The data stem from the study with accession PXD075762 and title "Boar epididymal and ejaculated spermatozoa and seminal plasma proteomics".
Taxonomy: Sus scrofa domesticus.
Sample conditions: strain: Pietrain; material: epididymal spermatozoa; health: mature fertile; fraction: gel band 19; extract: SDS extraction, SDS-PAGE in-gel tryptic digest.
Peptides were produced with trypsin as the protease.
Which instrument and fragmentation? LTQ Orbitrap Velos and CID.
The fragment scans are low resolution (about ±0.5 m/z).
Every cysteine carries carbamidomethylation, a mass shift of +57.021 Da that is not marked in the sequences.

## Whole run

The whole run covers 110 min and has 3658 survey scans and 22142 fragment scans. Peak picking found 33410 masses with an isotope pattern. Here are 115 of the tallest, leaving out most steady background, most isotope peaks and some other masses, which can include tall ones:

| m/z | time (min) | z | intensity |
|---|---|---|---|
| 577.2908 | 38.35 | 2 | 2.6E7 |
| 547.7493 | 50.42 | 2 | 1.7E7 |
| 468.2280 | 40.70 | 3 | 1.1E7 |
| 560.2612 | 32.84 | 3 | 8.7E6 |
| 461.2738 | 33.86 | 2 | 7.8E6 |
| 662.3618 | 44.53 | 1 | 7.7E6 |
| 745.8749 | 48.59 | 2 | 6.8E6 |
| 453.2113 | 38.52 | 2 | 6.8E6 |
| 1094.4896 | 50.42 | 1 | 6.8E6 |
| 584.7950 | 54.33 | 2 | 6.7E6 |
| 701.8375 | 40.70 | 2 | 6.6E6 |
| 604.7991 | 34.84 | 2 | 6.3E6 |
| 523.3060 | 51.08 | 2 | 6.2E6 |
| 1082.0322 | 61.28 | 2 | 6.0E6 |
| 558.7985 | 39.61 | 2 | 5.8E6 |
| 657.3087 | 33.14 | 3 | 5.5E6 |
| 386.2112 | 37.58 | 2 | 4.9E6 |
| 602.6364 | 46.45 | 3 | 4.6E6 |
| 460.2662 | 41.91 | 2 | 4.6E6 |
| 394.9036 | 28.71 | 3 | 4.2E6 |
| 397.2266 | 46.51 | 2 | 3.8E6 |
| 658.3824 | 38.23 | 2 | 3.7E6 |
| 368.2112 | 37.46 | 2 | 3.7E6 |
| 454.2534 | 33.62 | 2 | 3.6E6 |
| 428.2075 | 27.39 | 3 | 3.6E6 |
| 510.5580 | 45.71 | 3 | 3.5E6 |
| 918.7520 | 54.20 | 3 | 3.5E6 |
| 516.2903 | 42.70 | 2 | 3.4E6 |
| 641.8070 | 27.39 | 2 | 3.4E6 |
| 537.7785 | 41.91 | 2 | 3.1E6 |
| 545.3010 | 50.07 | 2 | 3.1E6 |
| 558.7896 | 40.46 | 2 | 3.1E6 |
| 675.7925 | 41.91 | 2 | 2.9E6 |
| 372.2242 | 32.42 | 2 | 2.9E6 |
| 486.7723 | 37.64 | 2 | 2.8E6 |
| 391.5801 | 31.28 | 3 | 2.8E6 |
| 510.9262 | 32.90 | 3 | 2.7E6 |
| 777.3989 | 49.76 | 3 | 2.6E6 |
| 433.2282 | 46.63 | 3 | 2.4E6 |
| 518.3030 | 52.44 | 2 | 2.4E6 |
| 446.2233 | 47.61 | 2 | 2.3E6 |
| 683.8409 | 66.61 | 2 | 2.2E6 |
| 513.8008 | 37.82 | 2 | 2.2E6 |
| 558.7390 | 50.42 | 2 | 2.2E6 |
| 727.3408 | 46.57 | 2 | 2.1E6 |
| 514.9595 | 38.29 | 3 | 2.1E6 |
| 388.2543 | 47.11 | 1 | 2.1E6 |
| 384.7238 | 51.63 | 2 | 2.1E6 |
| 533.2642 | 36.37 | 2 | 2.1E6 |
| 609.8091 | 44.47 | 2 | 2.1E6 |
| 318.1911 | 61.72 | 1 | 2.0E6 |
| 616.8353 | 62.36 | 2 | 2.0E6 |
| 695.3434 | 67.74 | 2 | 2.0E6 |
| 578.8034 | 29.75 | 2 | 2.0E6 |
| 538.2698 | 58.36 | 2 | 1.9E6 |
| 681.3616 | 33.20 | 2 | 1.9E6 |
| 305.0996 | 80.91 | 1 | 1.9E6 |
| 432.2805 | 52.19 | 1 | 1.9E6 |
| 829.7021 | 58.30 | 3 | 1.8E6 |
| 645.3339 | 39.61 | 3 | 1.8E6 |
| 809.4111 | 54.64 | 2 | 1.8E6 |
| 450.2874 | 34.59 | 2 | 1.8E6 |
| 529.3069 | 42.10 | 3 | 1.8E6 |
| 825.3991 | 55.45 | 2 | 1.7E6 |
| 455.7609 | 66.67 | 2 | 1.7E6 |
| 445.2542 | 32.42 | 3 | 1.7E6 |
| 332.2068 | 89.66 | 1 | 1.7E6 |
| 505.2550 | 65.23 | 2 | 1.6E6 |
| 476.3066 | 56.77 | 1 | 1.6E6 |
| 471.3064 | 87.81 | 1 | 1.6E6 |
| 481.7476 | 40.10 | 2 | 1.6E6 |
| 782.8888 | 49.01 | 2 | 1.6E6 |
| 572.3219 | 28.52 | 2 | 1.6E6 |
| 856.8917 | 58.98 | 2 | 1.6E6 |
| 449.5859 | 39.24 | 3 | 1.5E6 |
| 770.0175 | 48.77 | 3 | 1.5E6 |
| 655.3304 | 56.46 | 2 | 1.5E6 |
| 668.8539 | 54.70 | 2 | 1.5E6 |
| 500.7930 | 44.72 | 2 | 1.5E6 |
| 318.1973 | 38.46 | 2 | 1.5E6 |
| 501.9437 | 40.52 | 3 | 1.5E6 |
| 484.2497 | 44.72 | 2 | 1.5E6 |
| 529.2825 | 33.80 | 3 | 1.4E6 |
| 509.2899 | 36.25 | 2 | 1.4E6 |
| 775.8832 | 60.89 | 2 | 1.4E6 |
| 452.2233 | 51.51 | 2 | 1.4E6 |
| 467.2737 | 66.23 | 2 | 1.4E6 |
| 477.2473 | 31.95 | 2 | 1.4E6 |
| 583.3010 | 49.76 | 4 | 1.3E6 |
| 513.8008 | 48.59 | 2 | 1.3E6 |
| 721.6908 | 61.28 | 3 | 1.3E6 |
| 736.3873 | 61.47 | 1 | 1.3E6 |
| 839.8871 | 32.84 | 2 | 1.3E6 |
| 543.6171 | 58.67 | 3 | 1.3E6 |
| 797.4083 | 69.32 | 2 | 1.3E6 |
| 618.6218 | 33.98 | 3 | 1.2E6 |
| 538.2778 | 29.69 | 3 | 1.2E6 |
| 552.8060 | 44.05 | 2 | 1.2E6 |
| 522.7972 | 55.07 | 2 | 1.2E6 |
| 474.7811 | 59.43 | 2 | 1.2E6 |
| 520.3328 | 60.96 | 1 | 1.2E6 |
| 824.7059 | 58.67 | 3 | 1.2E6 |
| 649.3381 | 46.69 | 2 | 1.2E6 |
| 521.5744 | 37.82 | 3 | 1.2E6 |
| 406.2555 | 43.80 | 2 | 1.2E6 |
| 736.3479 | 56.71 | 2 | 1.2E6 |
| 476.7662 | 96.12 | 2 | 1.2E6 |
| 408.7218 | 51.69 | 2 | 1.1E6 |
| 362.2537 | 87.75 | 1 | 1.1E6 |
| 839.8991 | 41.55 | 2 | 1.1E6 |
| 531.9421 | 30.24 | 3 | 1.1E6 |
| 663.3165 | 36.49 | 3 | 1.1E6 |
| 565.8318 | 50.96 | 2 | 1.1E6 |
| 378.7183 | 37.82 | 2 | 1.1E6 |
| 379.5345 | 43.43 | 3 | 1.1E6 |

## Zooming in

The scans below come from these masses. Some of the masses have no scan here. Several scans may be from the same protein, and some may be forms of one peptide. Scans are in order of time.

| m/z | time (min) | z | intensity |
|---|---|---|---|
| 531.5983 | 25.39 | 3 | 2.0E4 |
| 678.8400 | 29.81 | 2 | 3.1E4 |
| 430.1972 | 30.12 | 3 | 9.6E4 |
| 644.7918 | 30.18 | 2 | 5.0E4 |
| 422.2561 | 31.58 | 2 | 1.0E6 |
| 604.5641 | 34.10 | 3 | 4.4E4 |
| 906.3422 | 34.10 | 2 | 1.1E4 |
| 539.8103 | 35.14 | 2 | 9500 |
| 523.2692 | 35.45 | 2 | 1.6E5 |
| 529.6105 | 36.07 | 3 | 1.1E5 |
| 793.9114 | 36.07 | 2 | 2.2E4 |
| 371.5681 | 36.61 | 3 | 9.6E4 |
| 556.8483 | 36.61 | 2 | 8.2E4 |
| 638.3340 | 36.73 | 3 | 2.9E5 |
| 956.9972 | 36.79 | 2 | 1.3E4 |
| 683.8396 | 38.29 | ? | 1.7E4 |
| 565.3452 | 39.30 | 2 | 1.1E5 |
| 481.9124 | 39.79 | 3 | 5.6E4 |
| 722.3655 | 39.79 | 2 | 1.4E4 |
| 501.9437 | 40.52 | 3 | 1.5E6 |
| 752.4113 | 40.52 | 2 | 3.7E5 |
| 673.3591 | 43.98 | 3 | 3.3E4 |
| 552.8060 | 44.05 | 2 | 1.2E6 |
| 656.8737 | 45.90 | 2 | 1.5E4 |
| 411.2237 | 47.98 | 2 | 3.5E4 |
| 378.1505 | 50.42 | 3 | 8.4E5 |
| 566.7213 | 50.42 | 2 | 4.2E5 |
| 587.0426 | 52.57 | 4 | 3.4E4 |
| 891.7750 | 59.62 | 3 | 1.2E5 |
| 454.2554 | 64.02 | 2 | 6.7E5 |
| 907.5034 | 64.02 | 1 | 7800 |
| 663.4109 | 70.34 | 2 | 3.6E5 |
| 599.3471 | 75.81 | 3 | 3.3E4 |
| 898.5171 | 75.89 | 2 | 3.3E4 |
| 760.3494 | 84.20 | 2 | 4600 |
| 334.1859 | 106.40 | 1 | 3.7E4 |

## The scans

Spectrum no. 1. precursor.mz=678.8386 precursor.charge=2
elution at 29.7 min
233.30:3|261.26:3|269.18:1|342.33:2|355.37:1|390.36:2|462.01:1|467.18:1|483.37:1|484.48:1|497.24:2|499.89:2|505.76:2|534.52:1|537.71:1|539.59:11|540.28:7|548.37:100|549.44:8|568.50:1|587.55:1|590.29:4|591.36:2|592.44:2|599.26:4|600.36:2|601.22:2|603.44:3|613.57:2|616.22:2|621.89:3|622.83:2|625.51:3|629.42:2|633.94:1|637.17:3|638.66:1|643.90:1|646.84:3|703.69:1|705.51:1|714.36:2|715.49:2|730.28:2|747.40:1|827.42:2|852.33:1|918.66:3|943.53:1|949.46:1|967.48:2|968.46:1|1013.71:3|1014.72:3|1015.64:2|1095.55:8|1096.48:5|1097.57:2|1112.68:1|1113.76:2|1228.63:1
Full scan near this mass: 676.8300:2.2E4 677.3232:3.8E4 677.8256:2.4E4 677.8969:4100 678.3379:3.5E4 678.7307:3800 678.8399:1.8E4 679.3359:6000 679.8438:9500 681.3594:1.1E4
Annotated peaks: 233.30 a2 | 261.26 b2 | 390.36 y4 | 539.59 b11-H2O^2 or y11-H2O^2 | 548.37 b11^2 | 1095.55 b11
Assignment: M(ox)LQALAAHDAGSR
How sure: 0.90
From: Cullin-9 (CUL9, A0A8D1W2G5)

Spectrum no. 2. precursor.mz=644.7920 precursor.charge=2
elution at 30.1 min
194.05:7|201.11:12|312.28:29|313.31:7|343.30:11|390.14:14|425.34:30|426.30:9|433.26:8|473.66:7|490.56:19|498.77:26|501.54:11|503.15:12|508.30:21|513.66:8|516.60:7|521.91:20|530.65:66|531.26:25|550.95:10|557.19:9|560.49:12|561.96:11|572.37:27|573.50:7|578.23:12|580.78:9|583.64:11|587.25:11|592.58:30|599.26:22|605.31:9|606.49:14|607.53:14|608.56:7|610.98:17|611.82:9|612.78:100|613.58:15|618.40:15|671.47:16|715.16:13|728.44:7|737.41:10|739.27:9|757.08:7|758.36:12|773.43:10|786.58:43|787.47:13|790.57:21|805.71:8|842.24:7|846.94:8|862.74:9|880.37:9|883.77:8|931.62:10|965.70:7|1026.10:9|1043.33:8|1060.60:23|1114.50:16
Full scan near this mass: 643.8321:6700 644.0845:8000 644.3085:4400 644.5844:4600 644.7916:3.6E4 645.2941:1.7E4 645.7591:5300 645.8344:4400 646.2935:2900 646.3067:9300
Annotated peaks: 201.11 a2 | 312.28 y2 | 343.30 b3 | 425.34 y3 | 426.30 y3 isotope | 473.66 y7^2 | 503.15 b4 | 530.65 y8^2 | 572.37 y4 | 573.50 y4 isotope | 618.40 b5 | 671.47 y5 | 786.58 y6 | 787.47 y6 isotope | 1060.60 y8 | 1114.50 b9
Assignment: DINCDVM(ox)IHR
How sure: 0.99
From: PDZ domain containing 9 (PDZD9, I3LN27)

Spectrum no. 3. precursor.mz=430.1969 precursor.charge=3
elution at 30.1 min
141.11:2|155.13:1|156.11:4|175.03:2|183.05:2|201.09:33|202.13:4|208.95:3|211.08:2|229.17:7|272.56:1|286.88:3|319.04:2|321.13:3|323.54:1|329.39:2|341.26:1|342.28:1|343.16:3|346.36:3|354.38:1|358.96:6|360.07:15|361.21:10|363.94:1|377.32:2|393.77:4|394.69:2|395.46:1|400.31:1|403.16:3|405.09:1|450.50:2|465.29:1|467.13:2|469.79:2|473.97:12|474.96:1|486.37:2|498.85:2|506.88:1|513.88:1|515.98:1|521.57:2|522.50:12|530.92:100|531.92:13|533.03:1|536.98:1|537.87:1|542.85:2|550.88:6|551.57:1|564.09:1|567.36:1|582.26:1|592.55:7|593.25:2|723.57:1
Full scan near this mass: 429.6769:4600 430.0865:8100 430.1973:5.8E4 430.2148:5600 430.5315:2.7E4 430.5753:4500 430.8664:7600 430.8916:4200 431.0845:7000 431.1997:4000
Same neutral mass as scan 2, in a different charge state and at about the same time. The peaks in common include scan 2's b3, y7^2 and y8^2.
Annotated peaks: 175.03 y1 | 201.09 a2 | 229.17 b2 | 286.88 y4^2 | 343.16 b3 | 393.77 y6^2 | 473.97 y7^2 | 530.92 y8^2
Assignment: DINCDVM(ox)IHR
How sure: 0.99
From: PDZ domain containing 9 (PDZD9, I3LN27)

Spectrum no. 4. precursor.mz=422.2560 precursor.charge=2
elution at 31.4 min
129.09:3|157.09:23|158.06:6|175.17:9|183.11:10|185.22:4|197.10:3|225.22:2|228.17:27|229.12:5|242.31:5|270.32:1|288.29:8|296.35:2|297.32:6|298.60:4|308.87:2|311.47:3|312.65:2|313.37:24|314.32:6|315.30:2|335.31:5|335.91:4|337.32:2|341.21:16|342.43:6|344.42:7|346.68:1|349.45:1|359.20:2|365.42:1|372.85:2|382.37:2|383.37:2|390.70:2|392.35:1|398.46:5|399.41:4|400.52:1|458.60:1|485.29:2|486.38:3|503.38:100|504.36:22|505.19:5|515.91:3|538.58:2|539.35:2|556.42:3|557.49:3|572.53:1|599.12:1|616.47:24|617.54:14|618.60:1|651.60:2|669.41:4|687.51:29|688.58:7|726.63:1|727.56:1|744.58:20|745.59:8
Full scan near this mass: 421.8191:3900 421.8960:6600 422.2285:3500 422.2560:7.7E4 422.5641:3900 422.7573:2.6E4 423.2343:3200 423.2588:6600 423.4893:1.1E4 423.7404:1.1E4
Annotated peaks: 129.09 a2 | 157.09 b2 | 175.17 y1 | 228.17 b3 | 288.29 y2 | 308.87 y5^2 | 341.21 b4 | 344.42 y6^2 | 486.38 y4-NH3 | 503.38 y4 | 504.36 y4 isotope | 539.35 b6-NH3 | 556.42 b6 | 616.47 y5 | 651.60 b7-H2O | 687.51 y6 | 688.58 y6 isotope | 744.58 y7 | 745.59 y7 isotope
Assignment: VGALSQLR
How sure: 0.99
From: Protein MENT (C4H1orf56, A0A8D0XNL4)

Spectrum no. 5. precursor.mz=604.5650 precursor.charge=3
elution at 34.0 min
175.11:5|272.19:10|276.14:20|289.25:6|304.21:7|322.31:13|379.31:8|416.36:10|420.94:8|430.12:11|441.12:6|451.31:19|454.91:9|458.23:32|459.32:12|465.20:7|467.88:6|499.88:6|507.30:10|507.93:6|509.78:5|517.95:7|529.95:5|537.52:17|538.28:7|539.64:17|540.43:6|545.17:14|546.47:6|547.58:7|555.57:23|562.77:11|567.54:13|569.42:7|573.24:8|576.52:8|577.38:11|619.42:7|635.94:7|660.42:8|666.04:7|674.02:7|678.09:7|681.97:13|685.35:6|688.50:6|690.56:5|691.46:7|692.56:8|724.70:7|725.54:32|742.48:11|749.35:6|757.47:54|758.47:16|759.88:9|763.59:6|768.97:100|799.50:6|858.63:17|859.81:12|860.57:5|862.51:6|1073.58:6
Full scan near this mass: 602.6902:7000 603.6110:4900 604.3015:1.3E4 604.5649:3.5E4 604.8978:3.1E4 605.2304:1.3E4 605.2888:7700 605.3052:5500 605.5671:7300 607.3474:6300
Annotated peaks: 272.19 y2 | 276.14 b2 | 454.91 y10^3 | 458.23 y3 | 459.32 y3 isotope | 537.52 y8^2 | 573.24 y4 | 681.97 y10^2 | 725.54 y11^2 | 759.88 y12-H2O^2 | 768.97 y12^2 | 1073.58 y8
Assignment: DCSSCEPKDCDWRP
How sure: 0.99
From: Thrombospondin type 1 domain containing 8 (A0A8D0T1I1)

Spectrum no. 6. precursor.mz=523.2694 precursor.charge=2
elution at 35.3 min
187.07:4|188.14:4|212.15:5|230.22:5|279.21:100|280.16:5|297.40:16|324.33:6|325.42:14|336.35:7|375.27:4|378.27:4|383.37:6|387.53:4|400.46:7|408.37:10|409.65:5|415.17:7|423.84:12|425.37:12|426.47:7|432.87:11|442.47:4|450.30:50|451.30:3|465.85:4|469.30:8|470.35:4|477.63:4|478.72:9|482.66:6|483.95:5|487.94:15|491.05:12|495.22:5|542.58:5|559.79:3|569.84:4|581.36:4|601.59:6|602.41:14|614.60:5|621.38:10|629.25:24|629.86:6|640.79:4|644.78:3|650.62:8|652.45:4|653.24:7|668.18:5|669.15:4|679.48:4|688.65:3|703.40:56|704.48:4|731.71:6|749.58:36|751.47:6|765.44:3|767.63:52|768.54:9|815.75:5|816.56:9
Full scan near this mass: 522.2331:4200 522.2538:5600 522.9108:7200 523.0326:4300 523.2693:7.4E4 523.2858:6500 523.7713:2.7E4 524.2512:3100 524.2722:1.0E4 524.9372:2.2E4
Annotated peaks: 212.15 b3-H2O | 230.22 b3 | 279.21 y2 | 325.42 b4-H2O | 378.27 y3 | 432.87 b9^2 | 450.30 y8-H2O^2 | 487.94 y9^2 | 602.41 y5 | 703.40 y6 | 704.48 y6 isotope | 749.58 b8-H2O | 767.63 b8 | 768.54 b8 isotope | 816.56 y7
Assignment: AGTITSHVPY
How sure: 0.99
From: Cytosolic 5'-nucleotidase 1B (LOC100516797, A0A4X1U7R5)

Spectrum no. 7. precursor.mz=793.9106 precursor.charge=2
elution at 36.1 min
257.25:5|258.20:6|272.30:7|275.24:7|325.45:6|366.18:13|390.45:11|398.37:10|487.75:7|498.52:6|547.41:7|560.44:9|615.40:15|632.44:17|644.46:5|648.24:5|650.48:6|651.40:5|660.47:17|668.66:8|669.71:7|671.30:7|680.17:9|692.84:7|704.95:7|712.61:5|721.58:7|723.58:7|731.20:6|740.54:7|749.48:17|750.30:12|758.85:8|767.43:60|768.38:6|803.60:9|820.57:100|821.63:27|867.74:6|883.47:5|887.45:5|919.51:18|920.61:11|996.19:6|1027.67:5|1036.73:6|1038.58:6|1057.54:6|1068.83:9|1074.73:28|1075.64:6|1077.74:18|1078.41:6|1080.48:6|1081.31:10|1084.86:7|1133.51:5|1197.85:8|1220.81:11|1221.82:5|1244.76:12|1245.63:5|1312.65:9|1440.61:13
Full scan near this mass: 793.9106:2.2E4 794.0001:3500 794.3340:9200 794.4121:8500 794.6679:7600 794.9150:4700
Against scan 6, the neutral mass is about 541.28 Da heavier. Shared peaks include that scan's b8. Moved by the same mass, divided by the ion's charge: that scan's y2 to 820.57 (y7 here), y3 to 919.51 (y8 here), y6 to 1244.76 (y11 here), y9^2 to 758.85 (y14^2 here).
Annotated peaks: 257.25 y2-H2O | 258.20 y2-NH3 | 275.24 y2 | 325.45 b4-H2O | 390.45 y3 | 560.44 y5 | 650.48 b7-H2O | 723.58 y6 | 749.48 b8-H2O | 758.85 y14^2 | 767.43 b8 | 768.38 b8 isotope | 803.60 y7-NH3 | 820.57 y7 | 821.63 y7 isotope | 919.51 y8 | 920.61 y8 isotope | 1027.67 b10 | 1038.58 y9-H2O | 1197.85 b12 | 1244.76 y11 | 1245.63 y11 isotope | 1312.65 b13 | 1440.61 b14
Assignment: AGTITSHVPYGIN(deam)QK
How sure: 0.98
From: Cytosolic 5'-nucleotidase 1B (LOC100516797, A0A4X1U7R5)

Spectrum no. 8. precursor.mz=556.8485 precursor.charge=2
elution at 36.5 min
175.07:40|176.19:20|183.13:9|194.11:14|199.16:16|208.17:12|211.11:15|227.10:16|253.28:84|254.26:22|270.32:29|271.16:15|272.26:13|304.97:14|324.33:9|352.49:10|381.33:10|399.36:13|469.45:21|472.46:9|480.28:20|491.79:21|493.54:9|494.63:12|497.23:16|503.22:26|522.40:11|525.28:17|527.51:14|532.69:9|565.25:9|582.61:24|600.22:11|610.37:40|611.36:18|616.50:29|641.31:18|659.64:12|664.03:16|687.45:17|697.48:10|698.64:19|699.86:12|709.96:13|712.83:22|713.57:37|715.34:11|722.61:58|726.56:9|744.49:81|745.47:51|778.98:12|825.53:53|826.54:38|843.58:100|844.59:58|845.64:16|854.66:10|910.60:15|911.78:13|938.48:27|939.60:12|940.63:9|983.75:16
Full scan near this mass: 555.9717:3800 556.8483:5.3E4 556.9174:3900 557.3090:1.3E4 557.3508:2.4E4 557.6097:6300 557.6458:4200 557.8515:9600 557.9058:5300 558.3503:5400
Against scan 4, this peptide measures about 269.18 Da heavier. The peaks in common include scan 4's y1, y4, y5, y6 and y7. Shifted by that mass: that scan's b3 to 497.23 (b5 here), b4 to 610.37 (b6 here), b6 to 825.53 (b8 here).
Annotated peaks: 175.07 y1 | 253.28 b2-NH3 | 270.32 b2 | 480.28 b5-NH3 | 497.23 b5 | 503.22 y4 | 610.37 b6 | 611.36 b6 isotope | 616.50 y5 | 687.45 y6 | 697.48 b7 | 744.49 y7 | 825.53 b8 | 843.58 y8 | 844.59 y8 isotope | 938.48 b9 | 939.60 b9 isotope
Assignment: LRVGALSQLR
How sure: 0.99
From: Protein MENT (C4H1orf56, A0A8D0XNL4)

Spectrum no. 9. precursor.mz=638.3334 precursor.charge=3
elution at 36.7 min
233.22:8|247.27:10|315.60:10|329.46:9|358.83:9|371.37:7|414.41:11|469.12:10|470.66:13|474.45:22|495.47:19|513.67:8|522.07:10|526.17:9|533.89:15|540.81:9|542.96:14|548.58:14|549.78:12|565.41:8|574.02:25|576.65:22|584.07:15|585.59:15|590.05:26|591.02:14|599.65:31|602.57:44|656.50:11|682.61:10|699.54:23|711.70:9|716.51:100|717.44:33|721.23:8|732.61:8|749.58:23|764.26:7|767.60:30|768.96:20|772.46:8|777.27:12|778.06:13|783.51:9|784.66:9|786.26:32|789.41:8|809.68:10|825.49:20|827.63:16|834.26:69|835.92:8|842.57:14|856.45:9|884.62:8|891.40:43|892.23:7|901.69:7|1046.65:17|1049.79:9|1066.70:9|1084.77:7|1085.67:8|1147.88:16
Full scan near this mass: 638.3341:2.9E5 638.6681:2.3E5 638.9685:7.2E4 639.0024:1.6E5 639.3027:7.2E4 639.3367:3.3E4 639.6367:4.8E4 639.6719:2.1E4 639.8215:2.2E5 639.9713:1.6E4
Compared with scan 7, this peptide measures about 326.17 Da heavier. The peaks in common include scan 7's b8. Shifted by that mass: scan 7's y3 to 716.51 (y6 here), y6 to 1049.79 (y9 here).
Annotated peaks: 247.27 y2 | 358.83 y6^2 | 474.45 y4 | 542.96 b11^2 | 574.02 y10^2 | 599.65 b12^2 | 602.57 y5 | 656.50 b13^2 | 699.54 y6-NH3 | 711.70 b14-H2O^2 | 716.51 y6 | 717.44 y6 isotope | 749.58 b8-H2O | 767.60 b8 | 786.26 y14^2 | 834.26 b16^2 | 842.57 y15^2 | 891.40 b17^2 | 1049.79 y9 | 1066.70 b11-H2O | 1084.77 b11
Assignment: AGTITSHVPYGINQKVNN
How sure: 0.99
From: Cytosolic 5'-nucleotidase 1B (LOC100516797, A0A4X1U7R5)

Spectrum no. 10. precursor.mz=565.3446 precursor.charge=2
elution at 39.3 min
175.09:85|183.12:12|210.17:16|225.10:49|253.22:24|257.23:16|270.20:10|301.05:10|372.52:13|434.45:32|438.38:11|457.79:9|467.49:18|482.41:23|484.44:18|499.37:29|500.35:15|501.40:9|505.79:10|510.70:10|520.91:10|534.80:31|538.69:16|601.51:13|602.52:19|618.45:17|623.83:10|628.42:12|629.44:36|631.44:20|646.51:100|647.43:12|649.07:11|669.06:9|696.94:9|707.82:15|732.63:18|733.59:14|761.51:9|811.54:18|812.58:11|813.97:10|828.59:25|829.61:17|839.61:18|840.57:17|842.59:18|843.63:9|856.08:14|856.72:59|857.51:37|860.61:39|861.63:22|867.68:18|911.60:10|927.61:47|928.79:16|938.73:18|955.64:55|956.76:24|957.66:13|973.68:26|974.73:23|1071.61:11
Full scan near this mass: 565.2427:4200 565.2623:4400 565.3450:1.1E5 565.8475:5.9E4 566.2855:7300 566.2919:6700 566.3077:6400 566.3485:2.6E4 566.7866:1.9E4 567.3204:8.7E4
Annotated peaks: 175.09 y1 | 253.22 b2-NH3 | 257.23 y2-NH3 | 270.20 b2 | 482.41 b4-NH3 | 484.44 y4 | 499.37 b4 | 618.45 a5 | 628.42 b5-H2O | 629.44 b5-NH3 | 631.44 y5 | 646.51 b5 | 647.43 b5 isotope | 732.63 y6 | 828.59 a7 | 839.61 b7-NH3 | 842.59 y7-H2O | 843.63 y7-H2O isotope | 856.72 b7 | 860.61 y7 | 861.63 y7 isotope | 938.73 b8-NH3 | 955.64 b8 | 956.76 b8 isotope | 973.68 y8
Assignment: RLQTFPLVR
How sure: 0.99
From: Dynein axonemal light chain 4 (DNAL4, A4F4L4)

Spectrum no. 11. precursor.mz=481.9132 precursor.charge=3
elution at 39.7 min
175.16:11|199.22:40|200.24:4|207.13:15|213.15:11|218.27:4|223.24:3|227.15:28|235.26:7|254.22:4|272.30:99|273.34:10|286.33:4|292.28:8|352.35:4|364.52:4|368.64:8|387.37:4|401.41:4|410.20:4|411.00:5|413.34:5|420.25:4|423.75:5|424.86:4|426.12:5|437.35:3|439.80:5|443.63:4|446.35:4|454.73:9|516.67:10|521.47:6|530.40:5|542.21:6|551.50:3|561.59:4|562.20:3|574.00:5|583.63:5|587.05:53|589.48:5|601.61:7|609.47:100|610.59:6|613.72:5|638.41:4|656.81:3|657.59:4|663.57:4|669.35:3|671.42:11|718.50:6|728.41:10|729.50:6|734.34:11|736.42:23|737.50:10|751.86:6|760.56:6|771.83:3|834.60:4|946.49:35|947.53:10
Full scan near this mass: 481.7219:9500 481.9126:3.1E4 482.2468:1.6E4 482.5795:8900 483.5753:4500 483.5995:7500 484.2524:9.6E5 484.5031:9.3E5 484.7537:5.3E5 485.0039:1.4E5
Annotated peaks: 175.16 y1 | 199.22 a2 | 207.13 b4^2 | 227.15 b2 | 254.22 y2-H2O | 272.30 y2 | 387.37 y3 | 413.34 b4 | 516.67 y8^2 | 574.00 y9^2 | 587.05 b10^2 | 609.47 y10^2 | 728.41 y6
Assignment: LIADFREDPDPR
How sure: 0.98
From: Aspartate aminotransferase, cytoplasmic (GOT1, P00503)

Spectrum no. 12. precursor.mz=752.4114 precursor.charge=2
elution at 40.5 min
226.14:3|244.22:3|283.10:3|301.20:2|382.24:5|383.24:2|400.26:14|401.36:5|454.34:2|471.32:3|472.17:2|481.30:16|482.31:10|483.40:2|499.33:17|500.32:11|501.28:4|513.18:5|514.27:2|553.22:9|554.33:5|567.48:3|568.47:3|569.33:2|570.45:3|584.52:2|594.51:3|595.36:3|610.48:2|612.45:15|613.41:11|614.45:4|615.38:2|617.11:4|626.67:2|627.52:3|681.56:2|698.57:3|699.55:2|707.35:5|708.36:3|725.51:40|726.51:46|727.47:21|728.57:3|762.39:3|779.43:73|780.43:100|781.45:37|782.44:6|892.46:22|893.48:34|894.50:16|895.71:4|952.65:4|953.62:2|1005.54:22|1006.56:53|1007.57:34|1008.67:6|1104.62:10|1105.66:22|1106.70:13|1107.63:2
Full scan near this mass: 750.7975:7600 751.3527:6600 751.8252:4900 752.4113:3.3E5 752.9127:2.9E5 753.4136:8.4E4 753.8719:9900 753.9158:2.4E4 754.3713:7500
Annotated peaks: 244.22 a3 | 382.24 b4-H2O | 400.26 b4 | 401.36 b4 isotope | 471.32 a5 | 481.30 b5-H2O | 499.33 b5 | 553.22 y5 | 594.51 b6-H2O | 595.36 b6-NH3 | 612.45 b6 | 725.51 b7 | 762.39 y7-NH3 | 779.43 y7 | 892.46 y8 | 1005.54 y9 | 1104.62 y10
Assignment: VGDKVLLPEYGGTR
How sure: 0.99
From: 10 kDa heat shock protein, mitochondrial (A0A8D1CMS5)

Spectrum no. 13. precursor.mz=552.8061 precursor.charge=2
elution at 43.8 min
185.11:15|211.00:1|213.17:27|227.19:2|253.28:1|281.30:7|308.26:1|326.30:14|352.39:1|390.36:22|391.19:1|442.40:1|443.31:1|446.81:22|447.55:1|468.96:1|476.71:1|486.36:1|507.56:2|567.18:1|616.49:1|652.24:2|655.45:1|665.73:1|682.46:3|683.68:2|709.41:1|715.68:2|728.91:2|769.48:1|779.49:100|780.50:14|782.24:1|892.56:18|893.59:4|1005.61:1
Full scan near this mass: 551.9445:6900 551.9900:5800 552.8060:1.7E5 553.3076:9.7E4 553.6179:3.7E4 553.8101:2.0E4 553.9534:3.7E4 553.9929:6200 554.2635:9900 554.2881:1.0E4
Compared with scan 12, this peptide measures about 399.21 Da lighter. The peaks in common include that scan's y7 and y8. Shifted by that mass: that scan's b6 to 213.17 (b2 here), b7 to 326.30 (b3 here).
Annotated peaks: 185.11 a2 | 213.17 b2 | 326.30 b3 | 390.36 y4 | 391.19 y4 isotope | 446.81 y8^2 | 682.46 y6 | 715.68 b6 | 779.49 y7 | 780.50 y7 isotope | 892.56 y8 | 893.59 y8 isotope
Assignment: VLLPEYGGTR
How sure: 0.99
From: 10 kDa heat shock protein, mitochondrial (A0A8D1CMS5)

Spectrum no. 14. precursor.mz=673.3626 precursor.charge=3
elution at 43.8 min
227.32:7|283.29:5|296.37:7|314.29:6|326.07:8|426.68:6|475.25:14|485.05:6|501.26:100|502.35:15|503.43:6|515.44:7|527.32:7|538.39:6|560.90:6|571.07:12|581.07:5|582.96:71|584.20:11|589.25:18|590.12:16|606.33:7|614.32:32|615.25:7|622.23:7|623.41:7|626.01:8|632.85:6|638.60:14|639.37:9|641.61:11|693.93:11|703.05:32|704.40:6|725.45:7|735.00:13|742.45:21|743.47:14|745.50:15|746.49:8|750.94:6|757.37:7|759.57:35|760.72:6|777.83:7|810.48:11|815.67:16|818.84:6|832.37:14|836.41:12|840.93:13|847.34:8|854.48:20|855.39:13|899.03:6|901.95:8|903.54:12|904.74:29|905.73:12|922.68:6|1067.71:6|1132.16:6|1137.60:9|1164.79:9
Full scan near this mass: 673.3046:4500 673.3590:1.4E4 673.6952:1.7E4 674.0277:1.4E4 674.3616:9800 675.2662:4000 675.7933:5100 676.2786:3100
Annotated peaks: 326.07 b3 | 501.26 y5 | 502.35 y5 isotope | 582.96 y11^2 | 589.25 b11^2 | 614.32 y6 | 615.25 y6 isotope | 693.93 b13-H2O^2 | 703.05 b13^2 | 742.45 y7 | 759.57 b14^2 | 836.41 b8-H2O | 854.48 b8 | 855.39 b8 isotope | 904.74 y17^2 | 922.68 b18^2 | 1067.71 y10 | 1164.79 y11
Assignment: PLDSRPSTPPEVQLPAASR
How sure: 0.99
From: Cytosolic 5'-nucleotidase 1B (LOC100516797, A0A4X1U7R5)

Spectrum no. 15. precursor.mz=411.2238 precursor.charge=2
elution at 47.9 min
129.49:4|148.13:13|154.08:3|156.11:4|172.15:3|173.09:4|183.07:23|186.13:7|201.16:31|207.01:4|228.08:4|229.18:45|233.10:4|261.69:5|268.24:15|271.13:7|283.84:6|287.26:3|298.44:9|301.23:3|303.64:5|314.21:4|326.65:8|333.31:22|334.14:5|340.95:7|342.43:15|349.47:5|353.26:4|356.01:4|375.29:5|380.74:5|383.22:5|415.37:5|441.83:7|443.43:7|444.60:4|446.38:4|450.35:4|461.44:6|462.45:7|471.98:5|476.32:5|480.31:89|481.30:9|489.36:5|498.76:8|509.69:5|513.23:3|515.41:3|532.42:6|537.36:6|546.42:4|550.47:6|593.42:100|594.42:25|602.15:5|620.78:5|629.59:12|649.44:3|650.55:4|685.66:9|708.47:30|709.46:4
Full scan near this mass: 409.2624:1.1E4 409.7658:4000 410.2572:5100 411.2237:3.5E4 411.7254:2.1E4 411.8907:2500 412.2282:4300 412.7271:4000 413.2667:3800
Annotated peaks: 201.16 a2 | 229.18 b2 | 314.21 a3 | 333.31 y3 | 342.43 b3 | 480.31 y4 | 481.30 y4 isotope | 489.36 b4 | 593.42 y5 | 594.42 y5 isotope
Assignment: DLIFEGK
How sure: 0.85
From: Aminopeptidase (LVRN, A0A8D0U1Z4)

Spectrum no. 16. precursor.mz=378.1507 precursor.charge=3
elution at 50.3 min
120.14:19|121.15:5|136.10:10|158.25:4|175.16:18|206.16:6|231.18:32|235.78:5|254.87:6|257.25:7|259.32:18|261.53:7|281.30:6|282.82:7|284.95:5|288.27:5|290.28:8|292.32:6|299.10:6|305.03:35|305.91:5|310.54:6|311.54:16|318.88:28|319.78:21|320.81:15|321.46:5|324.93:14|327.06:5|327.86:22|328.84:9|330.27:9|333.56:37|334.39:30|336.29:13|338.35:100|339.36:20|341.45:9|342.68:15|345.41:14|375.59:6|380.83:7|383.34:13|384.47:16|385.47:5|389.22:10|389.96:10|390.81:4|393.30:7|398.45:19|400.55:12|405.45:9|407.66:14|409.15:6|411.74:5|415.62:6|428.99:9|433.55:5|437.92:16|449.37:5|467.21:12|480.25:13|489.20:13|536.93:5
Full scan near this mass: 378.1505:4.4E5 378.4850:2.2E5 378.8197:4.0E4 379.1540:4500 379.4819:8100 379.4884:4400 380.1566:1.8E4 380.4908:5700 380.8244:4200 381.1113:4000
Annotated peaks: 120.14 imm. F | 175.16 y1 | 333.56 y6^2 | 336.29 b6^2 | 467.21 b4
Assignment: M(ox)DGFM(ox)GEGTR
How sure: 0.85
From: Unconventional myosin-X (MYO10, A0A8D1Z8D5)

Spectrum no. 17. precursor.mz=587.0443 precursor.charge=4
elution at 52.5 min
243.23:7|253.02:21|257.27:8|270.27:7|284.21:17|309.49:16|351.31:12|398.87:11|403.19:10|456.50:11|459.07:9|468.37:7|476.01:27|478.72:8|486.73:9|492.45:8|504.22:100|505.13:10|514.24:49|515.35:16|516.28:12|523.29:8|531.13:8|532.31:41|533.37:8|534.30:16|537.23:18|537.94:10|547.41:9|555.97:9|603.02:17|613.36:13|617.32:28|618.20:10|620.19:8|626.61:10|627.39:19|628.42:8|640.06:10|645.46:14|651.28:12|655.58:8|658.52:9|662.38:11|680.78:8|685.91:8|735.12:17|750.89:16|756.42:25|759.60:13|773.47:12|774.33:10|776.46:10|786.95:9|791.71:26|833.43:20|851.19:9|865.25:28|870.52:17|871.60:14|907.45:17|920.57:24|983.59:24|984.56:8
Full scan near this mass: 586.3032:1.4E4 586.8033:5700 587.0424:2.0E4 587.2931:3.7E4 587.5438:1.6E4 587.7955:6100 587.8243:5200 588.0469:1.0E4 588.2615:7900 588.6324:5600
Annotated peaks: 270.27 b2 | 309.49 b5^2 | 403.19 y4 | 456.50 b7^2 | 504.22 b4 | 505.13 b4 isotope | 514.24 b8^2 or y5-H2O | 532.31 y5 | 533.37 y5 isotope | 534.30 y9^2 | 603.02 y10^2 | 617.32 b5 | 618.20 b5 isotope | 627.39 y6-H2O | 628.42 y6-H2O isotope | 640.06 b10^2 | 645.46 y6 | 756.42 y7-NH3 | 773.47 y7 | 786.95 b12^2 | 791.71 y13^2 | 851.19 b13^2 | 865.25 y14^2 | 907.45 b14^2 | 920.57 y8
Assignment: IRPHIFFDDHM(ox)FQIEGAQK
How sure: 0.99
From: Cytosolic 5'-nucleotidase 1B (LOC100516797, A0A4X1U7R5)

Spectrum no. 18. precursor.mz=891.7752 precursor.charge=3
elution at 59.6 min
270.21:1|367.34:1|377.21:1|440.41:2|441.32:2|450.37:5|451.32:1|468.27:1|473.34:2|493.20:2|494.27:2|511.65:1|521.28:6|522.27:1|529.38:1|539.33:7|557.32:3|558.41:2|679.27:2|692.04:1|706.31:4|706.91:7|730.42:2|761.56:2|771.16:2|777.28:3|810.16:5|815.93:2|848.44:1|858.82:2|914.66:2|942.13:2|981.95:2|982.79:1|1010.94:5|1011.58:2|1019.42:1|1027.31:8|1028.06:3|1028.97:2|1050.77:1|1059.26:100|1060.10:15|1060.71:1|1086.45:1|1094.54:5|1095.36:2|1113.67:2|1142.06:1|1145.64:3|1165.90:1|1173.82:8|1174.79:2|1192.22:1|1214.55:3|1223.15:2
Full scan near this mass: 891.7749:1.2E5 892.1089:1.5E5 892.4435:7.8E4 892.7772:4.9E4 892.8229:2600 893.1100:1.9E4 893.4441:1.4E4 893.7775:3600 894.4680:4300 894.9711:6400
Annotated peaks: 539.33 b6-H2O | 557.32 b6 | 981.95 y16^2 | 1059.26 y18^2 | 1094.54 y19^2 | 1173.82 y21^2
Assignment: EVVGTAPGPVFM(ox)DSENLVQVRPCR
How sure: 0.90
From: Thrombospondin type 1 domain containing 8 (A0A8D0T1I1)

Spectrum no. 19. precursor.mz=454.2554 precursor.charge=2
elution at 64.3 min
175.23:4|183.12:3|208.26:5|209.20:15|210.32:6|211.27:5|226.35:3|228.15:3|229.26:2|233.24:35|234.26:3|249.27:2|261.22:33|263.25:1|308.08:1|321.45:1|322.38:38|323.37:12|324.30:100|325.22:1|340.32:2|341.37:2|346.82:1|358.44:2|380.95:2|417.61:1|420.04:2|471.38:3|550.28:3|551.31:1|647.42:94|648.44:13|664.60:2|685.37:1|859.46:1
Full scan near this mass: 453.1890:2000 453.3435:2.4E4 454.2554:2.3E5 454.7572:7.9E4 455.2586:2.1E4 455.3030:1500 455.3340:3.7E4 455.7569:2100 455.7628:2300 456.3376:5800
Annotated peaks: 175.23 y1 | 233.24 a2 | 261.22 b2 | 324.30 y5^2 | 340.32 b3-H2O | 471.38 b4 | 550.28 y4 | 647.42 y5 | 648.44 y5 isotope
Assignment: FLPLFDR
How sure: 0.85
From: 10 kDa heat shock protein, mitochondrial (A0A8D1CMS5)

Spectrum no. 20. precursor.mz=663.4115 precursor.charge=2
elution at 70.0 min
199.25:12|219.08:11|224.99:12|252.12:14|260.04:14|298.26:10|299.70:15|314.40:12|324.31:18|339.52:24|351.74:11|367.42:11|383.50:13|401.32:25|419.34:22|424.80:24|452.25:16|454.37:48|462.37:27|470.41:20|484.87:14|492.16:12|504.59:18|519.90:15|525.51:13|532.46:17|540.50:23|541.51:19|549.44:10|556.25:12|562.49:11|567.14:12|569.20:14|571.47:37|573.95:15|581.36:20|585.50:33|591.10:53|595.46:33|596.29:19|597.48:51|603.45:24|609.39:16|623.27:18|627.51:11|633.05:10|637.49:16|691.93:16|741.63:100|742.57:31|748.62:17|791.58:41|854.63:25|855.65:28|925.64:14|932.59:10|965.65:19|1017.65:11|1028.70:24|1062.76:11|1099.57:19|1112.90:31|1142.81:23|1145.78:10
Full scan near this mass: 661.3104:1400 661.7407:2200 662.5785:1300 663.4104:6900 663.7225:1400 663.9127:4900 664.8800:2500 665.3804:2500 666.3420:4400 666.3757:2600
Annotated peaks: 298.26 b3 | 401.32 y3 | 454.37 b5-H2O | 571.47 y11^2 | 585.50 b6 | 597.48 y5 | 637.49 y6-NH3 | 741.63 y7 | 742.57 y7 isotope | 854.63 y8 | 925.64 b10 | 1028.70 y10
Assignment: ALLSSLSGPVLLR
How sure: 0.99
From: Amine oxidase (IL4I1, A0A8D0TQD1)

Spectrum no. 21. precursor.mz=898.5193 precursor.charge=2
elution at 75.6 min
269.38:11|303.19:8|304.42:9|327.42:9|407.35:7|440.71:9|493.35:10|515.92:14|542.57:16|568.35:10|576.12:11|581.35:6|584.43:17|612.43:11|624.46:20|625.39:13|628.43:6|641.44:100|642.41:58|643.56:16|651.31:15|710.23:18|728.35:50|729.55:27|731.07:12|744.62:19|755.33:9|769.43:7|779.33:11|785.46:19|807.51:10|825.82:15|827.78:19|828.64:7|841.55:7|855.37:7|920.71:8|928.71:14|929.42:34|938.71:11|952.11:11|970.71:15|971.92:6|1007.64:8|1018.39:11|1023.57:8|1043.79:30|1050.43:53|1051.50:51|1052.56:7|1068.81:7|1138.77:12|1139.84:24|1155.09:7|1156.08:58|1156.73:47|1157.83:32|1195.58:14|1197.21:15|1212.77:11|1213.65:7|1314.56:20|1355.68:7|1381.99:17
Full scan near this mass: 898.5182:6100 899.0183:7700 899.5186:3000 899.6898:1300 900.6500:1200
Annotated peaks: 303.19 y2 | 584.43 y5 | 624.46 b7-H2O or y6-NH3 | 641.44 y6 | 728.35 y7 | 729.55 y7 isotope | 755.33 b8 | 827.78 y8 | 828.64 y8 isotope | 928.71 y9 | 1023.57 y10-H2O | 1068.81 b11 | 1212.77 b13 | 1213.65 b13 isotope
Assignment: ALTADAVLLTVSGPALQR
How sure: 0.90
From: Amine oxidase (IL4I1, A0A8D0TQD1)

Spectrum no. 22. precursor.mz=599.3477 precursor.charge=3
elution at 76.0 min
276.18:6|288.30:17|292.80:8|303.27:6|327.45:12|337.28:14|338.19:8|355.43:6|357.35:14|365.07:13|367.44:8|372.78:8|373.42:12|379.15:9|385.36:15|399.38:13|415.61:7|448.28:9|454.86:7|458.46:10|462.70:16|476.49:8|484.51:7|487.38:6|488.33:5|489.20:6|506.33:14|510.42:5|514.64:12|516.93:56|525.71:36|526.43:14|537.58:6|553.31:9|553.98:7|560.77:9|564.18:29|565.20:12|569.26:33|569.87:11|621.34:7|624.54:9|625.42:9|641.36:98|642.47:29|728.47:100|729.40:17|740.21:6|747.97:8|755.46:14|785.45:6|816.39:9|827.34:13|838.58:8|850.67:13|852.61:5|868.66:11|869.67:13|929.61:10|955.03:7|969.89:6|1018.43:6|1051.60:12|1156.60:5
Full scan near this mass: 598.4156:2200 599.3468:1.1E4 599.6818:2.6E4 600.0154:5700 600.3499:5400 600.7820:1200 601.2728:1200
The same neutral mass as scan 21, at another charge and at about the same time. Recurring here: scan 21's b8, y2, y6, y7 and y8.
Annotated peaks: 292.80 y5^2 | 303.27 y2 | 357.35 b4 | 476.49 b10-H2O^2 | 487.38 y4 | 525.71 b11-H2O^2 | 569.26 b12-H2O^2 or y11-H2O^2 | 641.36 y6 | 728.47 y7 | 729.40 y7 isotope | 755.46 b8 | 827.34 y8 | 868.66 b9
Assignment: ALTADAVLLTVSGPALQR
How sure: 0.99
From: Amine oxidase (IL4I1, A0A8D0TQD1)

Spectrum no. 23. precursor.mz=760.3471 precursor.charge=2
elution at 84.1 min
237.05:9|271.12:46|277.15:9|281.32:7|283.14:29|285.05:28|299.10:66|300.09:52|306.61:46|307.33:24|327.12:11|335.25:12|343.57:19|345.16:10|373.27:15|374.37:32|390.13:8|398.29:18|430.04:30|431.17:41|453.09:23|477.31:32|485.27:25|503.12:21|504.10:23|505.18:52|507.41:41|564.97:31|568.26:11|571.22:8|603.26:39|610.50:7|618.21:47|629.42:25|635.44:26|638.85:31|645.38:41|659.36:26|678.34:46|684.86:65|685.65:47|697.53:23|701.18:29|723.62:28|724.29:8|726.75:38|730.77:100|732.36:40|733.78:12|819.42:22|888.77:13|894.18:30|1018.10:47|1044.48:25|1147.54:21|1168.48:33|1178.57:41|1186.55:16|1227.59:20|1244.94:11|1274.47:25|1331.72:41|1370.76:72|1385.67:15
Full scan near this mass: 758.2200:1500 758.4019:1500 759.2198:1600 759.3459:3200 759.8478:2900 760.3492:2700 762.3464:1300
Annotated peaks: none
Assignment: no peptide assigned

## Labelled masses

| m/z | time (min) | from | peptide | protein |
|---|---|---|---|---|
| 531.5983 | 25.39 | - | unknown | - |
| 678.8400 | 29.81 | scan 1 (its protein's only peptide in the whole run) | M(ox)LQALAAHDAGSR | CUL9 (rests on one peptide) |
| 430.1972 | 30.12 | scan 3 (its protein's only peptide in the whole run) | DINCDVM(ox)IHR | PDZD9 (rests on one peptide) |
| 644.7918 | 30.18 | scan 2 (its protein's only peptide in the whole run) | DINCDVM(ox)IHR | PDZD9 (rests on one peptide) |
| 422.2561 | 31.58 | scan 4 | VGALSQLR | C4H1orf56 |
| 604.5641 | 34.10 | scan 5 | DCSSCEPKDCDWRP | Thrombospondin type 1 domain containing 8 (A0A8D0T1I1) |
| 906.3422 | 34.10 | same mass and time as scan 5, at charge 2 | DCSSCEPKDCDWRP | Thrombospondin type 1 domain containing 8 (A0A8D0T1I1) |
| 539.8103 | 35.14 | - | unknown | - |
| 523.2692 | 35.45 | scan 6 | AGTITSHVPY | Cytosolic 5'-nucleotidase 1B (A0A4X1U7R5) |
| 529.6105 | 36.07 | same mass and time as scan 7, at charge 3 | AGTITSHVPYGIN(deam)QK | Cytosolic 5'-nucleotidase 1B (A0A4X1U7R5) |
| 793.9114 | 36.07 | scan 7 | AGTITSHVPYGIN(deam)QK | Cytosolic 5'-nucleotidase 1B (A0A4X1U7R5) |
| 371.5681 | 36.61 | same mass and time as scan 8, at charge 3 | LRVGALSQLR | C4H1orf56 |
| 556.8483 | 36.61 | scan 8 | LRVGALSQLR | C4H1orf56 |
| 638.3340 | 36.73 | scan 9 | AGTITSHVPYGINQKVNN | Cytosolic 5'-nucleotidase 1B (A0A4X1U7R5) |
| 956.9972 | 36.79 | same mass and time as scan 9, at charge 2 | AGTITSHVPYGINQKVNN | Cytosolic 5'-nucleotidase 1B (A0A4X1U7R5) |
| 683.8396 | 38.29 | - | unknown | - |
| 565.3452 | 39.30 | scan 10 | RLQTFPLVR | DNAL4 |
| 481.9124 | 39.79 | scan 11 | LIADFREDPDPR | GOT1 |
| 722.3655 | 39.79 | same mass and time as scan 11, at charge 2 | LIADFREDPDPR | GOT1 |
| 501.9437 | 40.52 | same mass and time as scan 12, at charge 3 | VGDKVLLPEYGGTR | 10 kDa heat shock protein, mitochondrial (A0A8D1CMS5) |
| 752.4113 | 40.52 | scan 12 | VGDKVLLPEYGGTR | 10 kDa heat shock protein, mitochondrial (A0A8D1CMS5) |
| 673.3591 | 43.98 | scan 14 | PLDSRPSTPPEVQLPAASR | Cytosolic 5'-nucleotidase 1B (A0A4X1U7R5) |
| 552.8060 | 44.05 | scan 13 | VLLPEYGGTR | 10 kDa heat shock protein, mitochondrial (A0A8D1CMS5) |
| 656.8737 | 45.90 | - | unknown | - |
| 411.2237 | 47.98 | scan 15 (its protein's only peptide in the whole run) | DLIFEGK | LVRN (rests on one peptide) |
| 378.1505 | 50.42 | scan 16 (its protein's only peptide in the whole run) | M(ox)DGFM(ox)GEGTR | MYO10 (rests on one peptide) |
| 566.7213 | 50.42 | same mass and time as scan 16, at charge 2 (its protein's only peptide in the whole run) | M(ox)DGFM(ox)GEGTR | MYO10 (rests on one peptide) |
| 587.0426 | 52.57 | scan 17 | IRPHIFFDDHM(ox)FQIEGAQK | Cytosolic 5'-nucleotidase 1B (A0A4X1U7R5) |
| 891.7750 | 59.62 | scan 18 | EVVGTAPGPVFM(ox)DSENLVQVRPCR | Thrombospondin type 1 domain containing 8 (A0A8D0T1I1) |
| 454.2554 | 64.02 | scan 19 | FLPLFDR | 10 kDa heat shock protein, mitochondrial (A0A8D1CMS5) |
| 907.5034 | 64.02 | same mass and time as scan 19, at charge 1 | FLPLFDR | 10 kDa heat shock protein, mitochondrial (A0A8D1CMS5) |
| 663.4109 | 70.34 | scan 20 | ALLSSLSGPVLLR | IL4I1 |
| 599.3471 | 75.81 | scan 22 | ALTADAVLLTVSGPALQR | IL4I1 |
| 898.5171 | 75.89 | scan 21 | ALTADAVLLTVSGPALQR | IL4I1 |
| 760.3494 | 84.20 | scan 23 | unknown | - |
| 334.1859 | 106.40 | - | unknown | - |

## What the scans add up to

- Scans 4 and 8: 2 peptides of Protein MENT (C4H1orf56, A0A8D0XNL4). These scans cover residues 232-241 of its 349 residues.
- Scans 5 and 18: 2 peptides of Thrombospondin type 1 domain containing 8 (A0A8D0T1I1). These scans cover residues 77-100 and 103-116 of its 116 residues.
- Scans 6, 7, 9, 14 and 17: 5 peptides of Cytosolic 5'-nucleotidase 1B (LOC100516797, A0A4X1U7R5). These scans cover residues 181-199 and 595-631 of its 631 residues.
- Scans 12, 13 and 19: 3 peptides of 10 kDa heat shock protein, mitochondrial (A0A8D1CMS5). These scans cover residues 9-15 and 67-80 of its 102 residues.
- Scans 20, 21 and 22: 2 peptides of Amine oxidase (IL4I1, A0A8D0TQD1). These scans cover residues 281-293 and 321-338 of its 578 residues.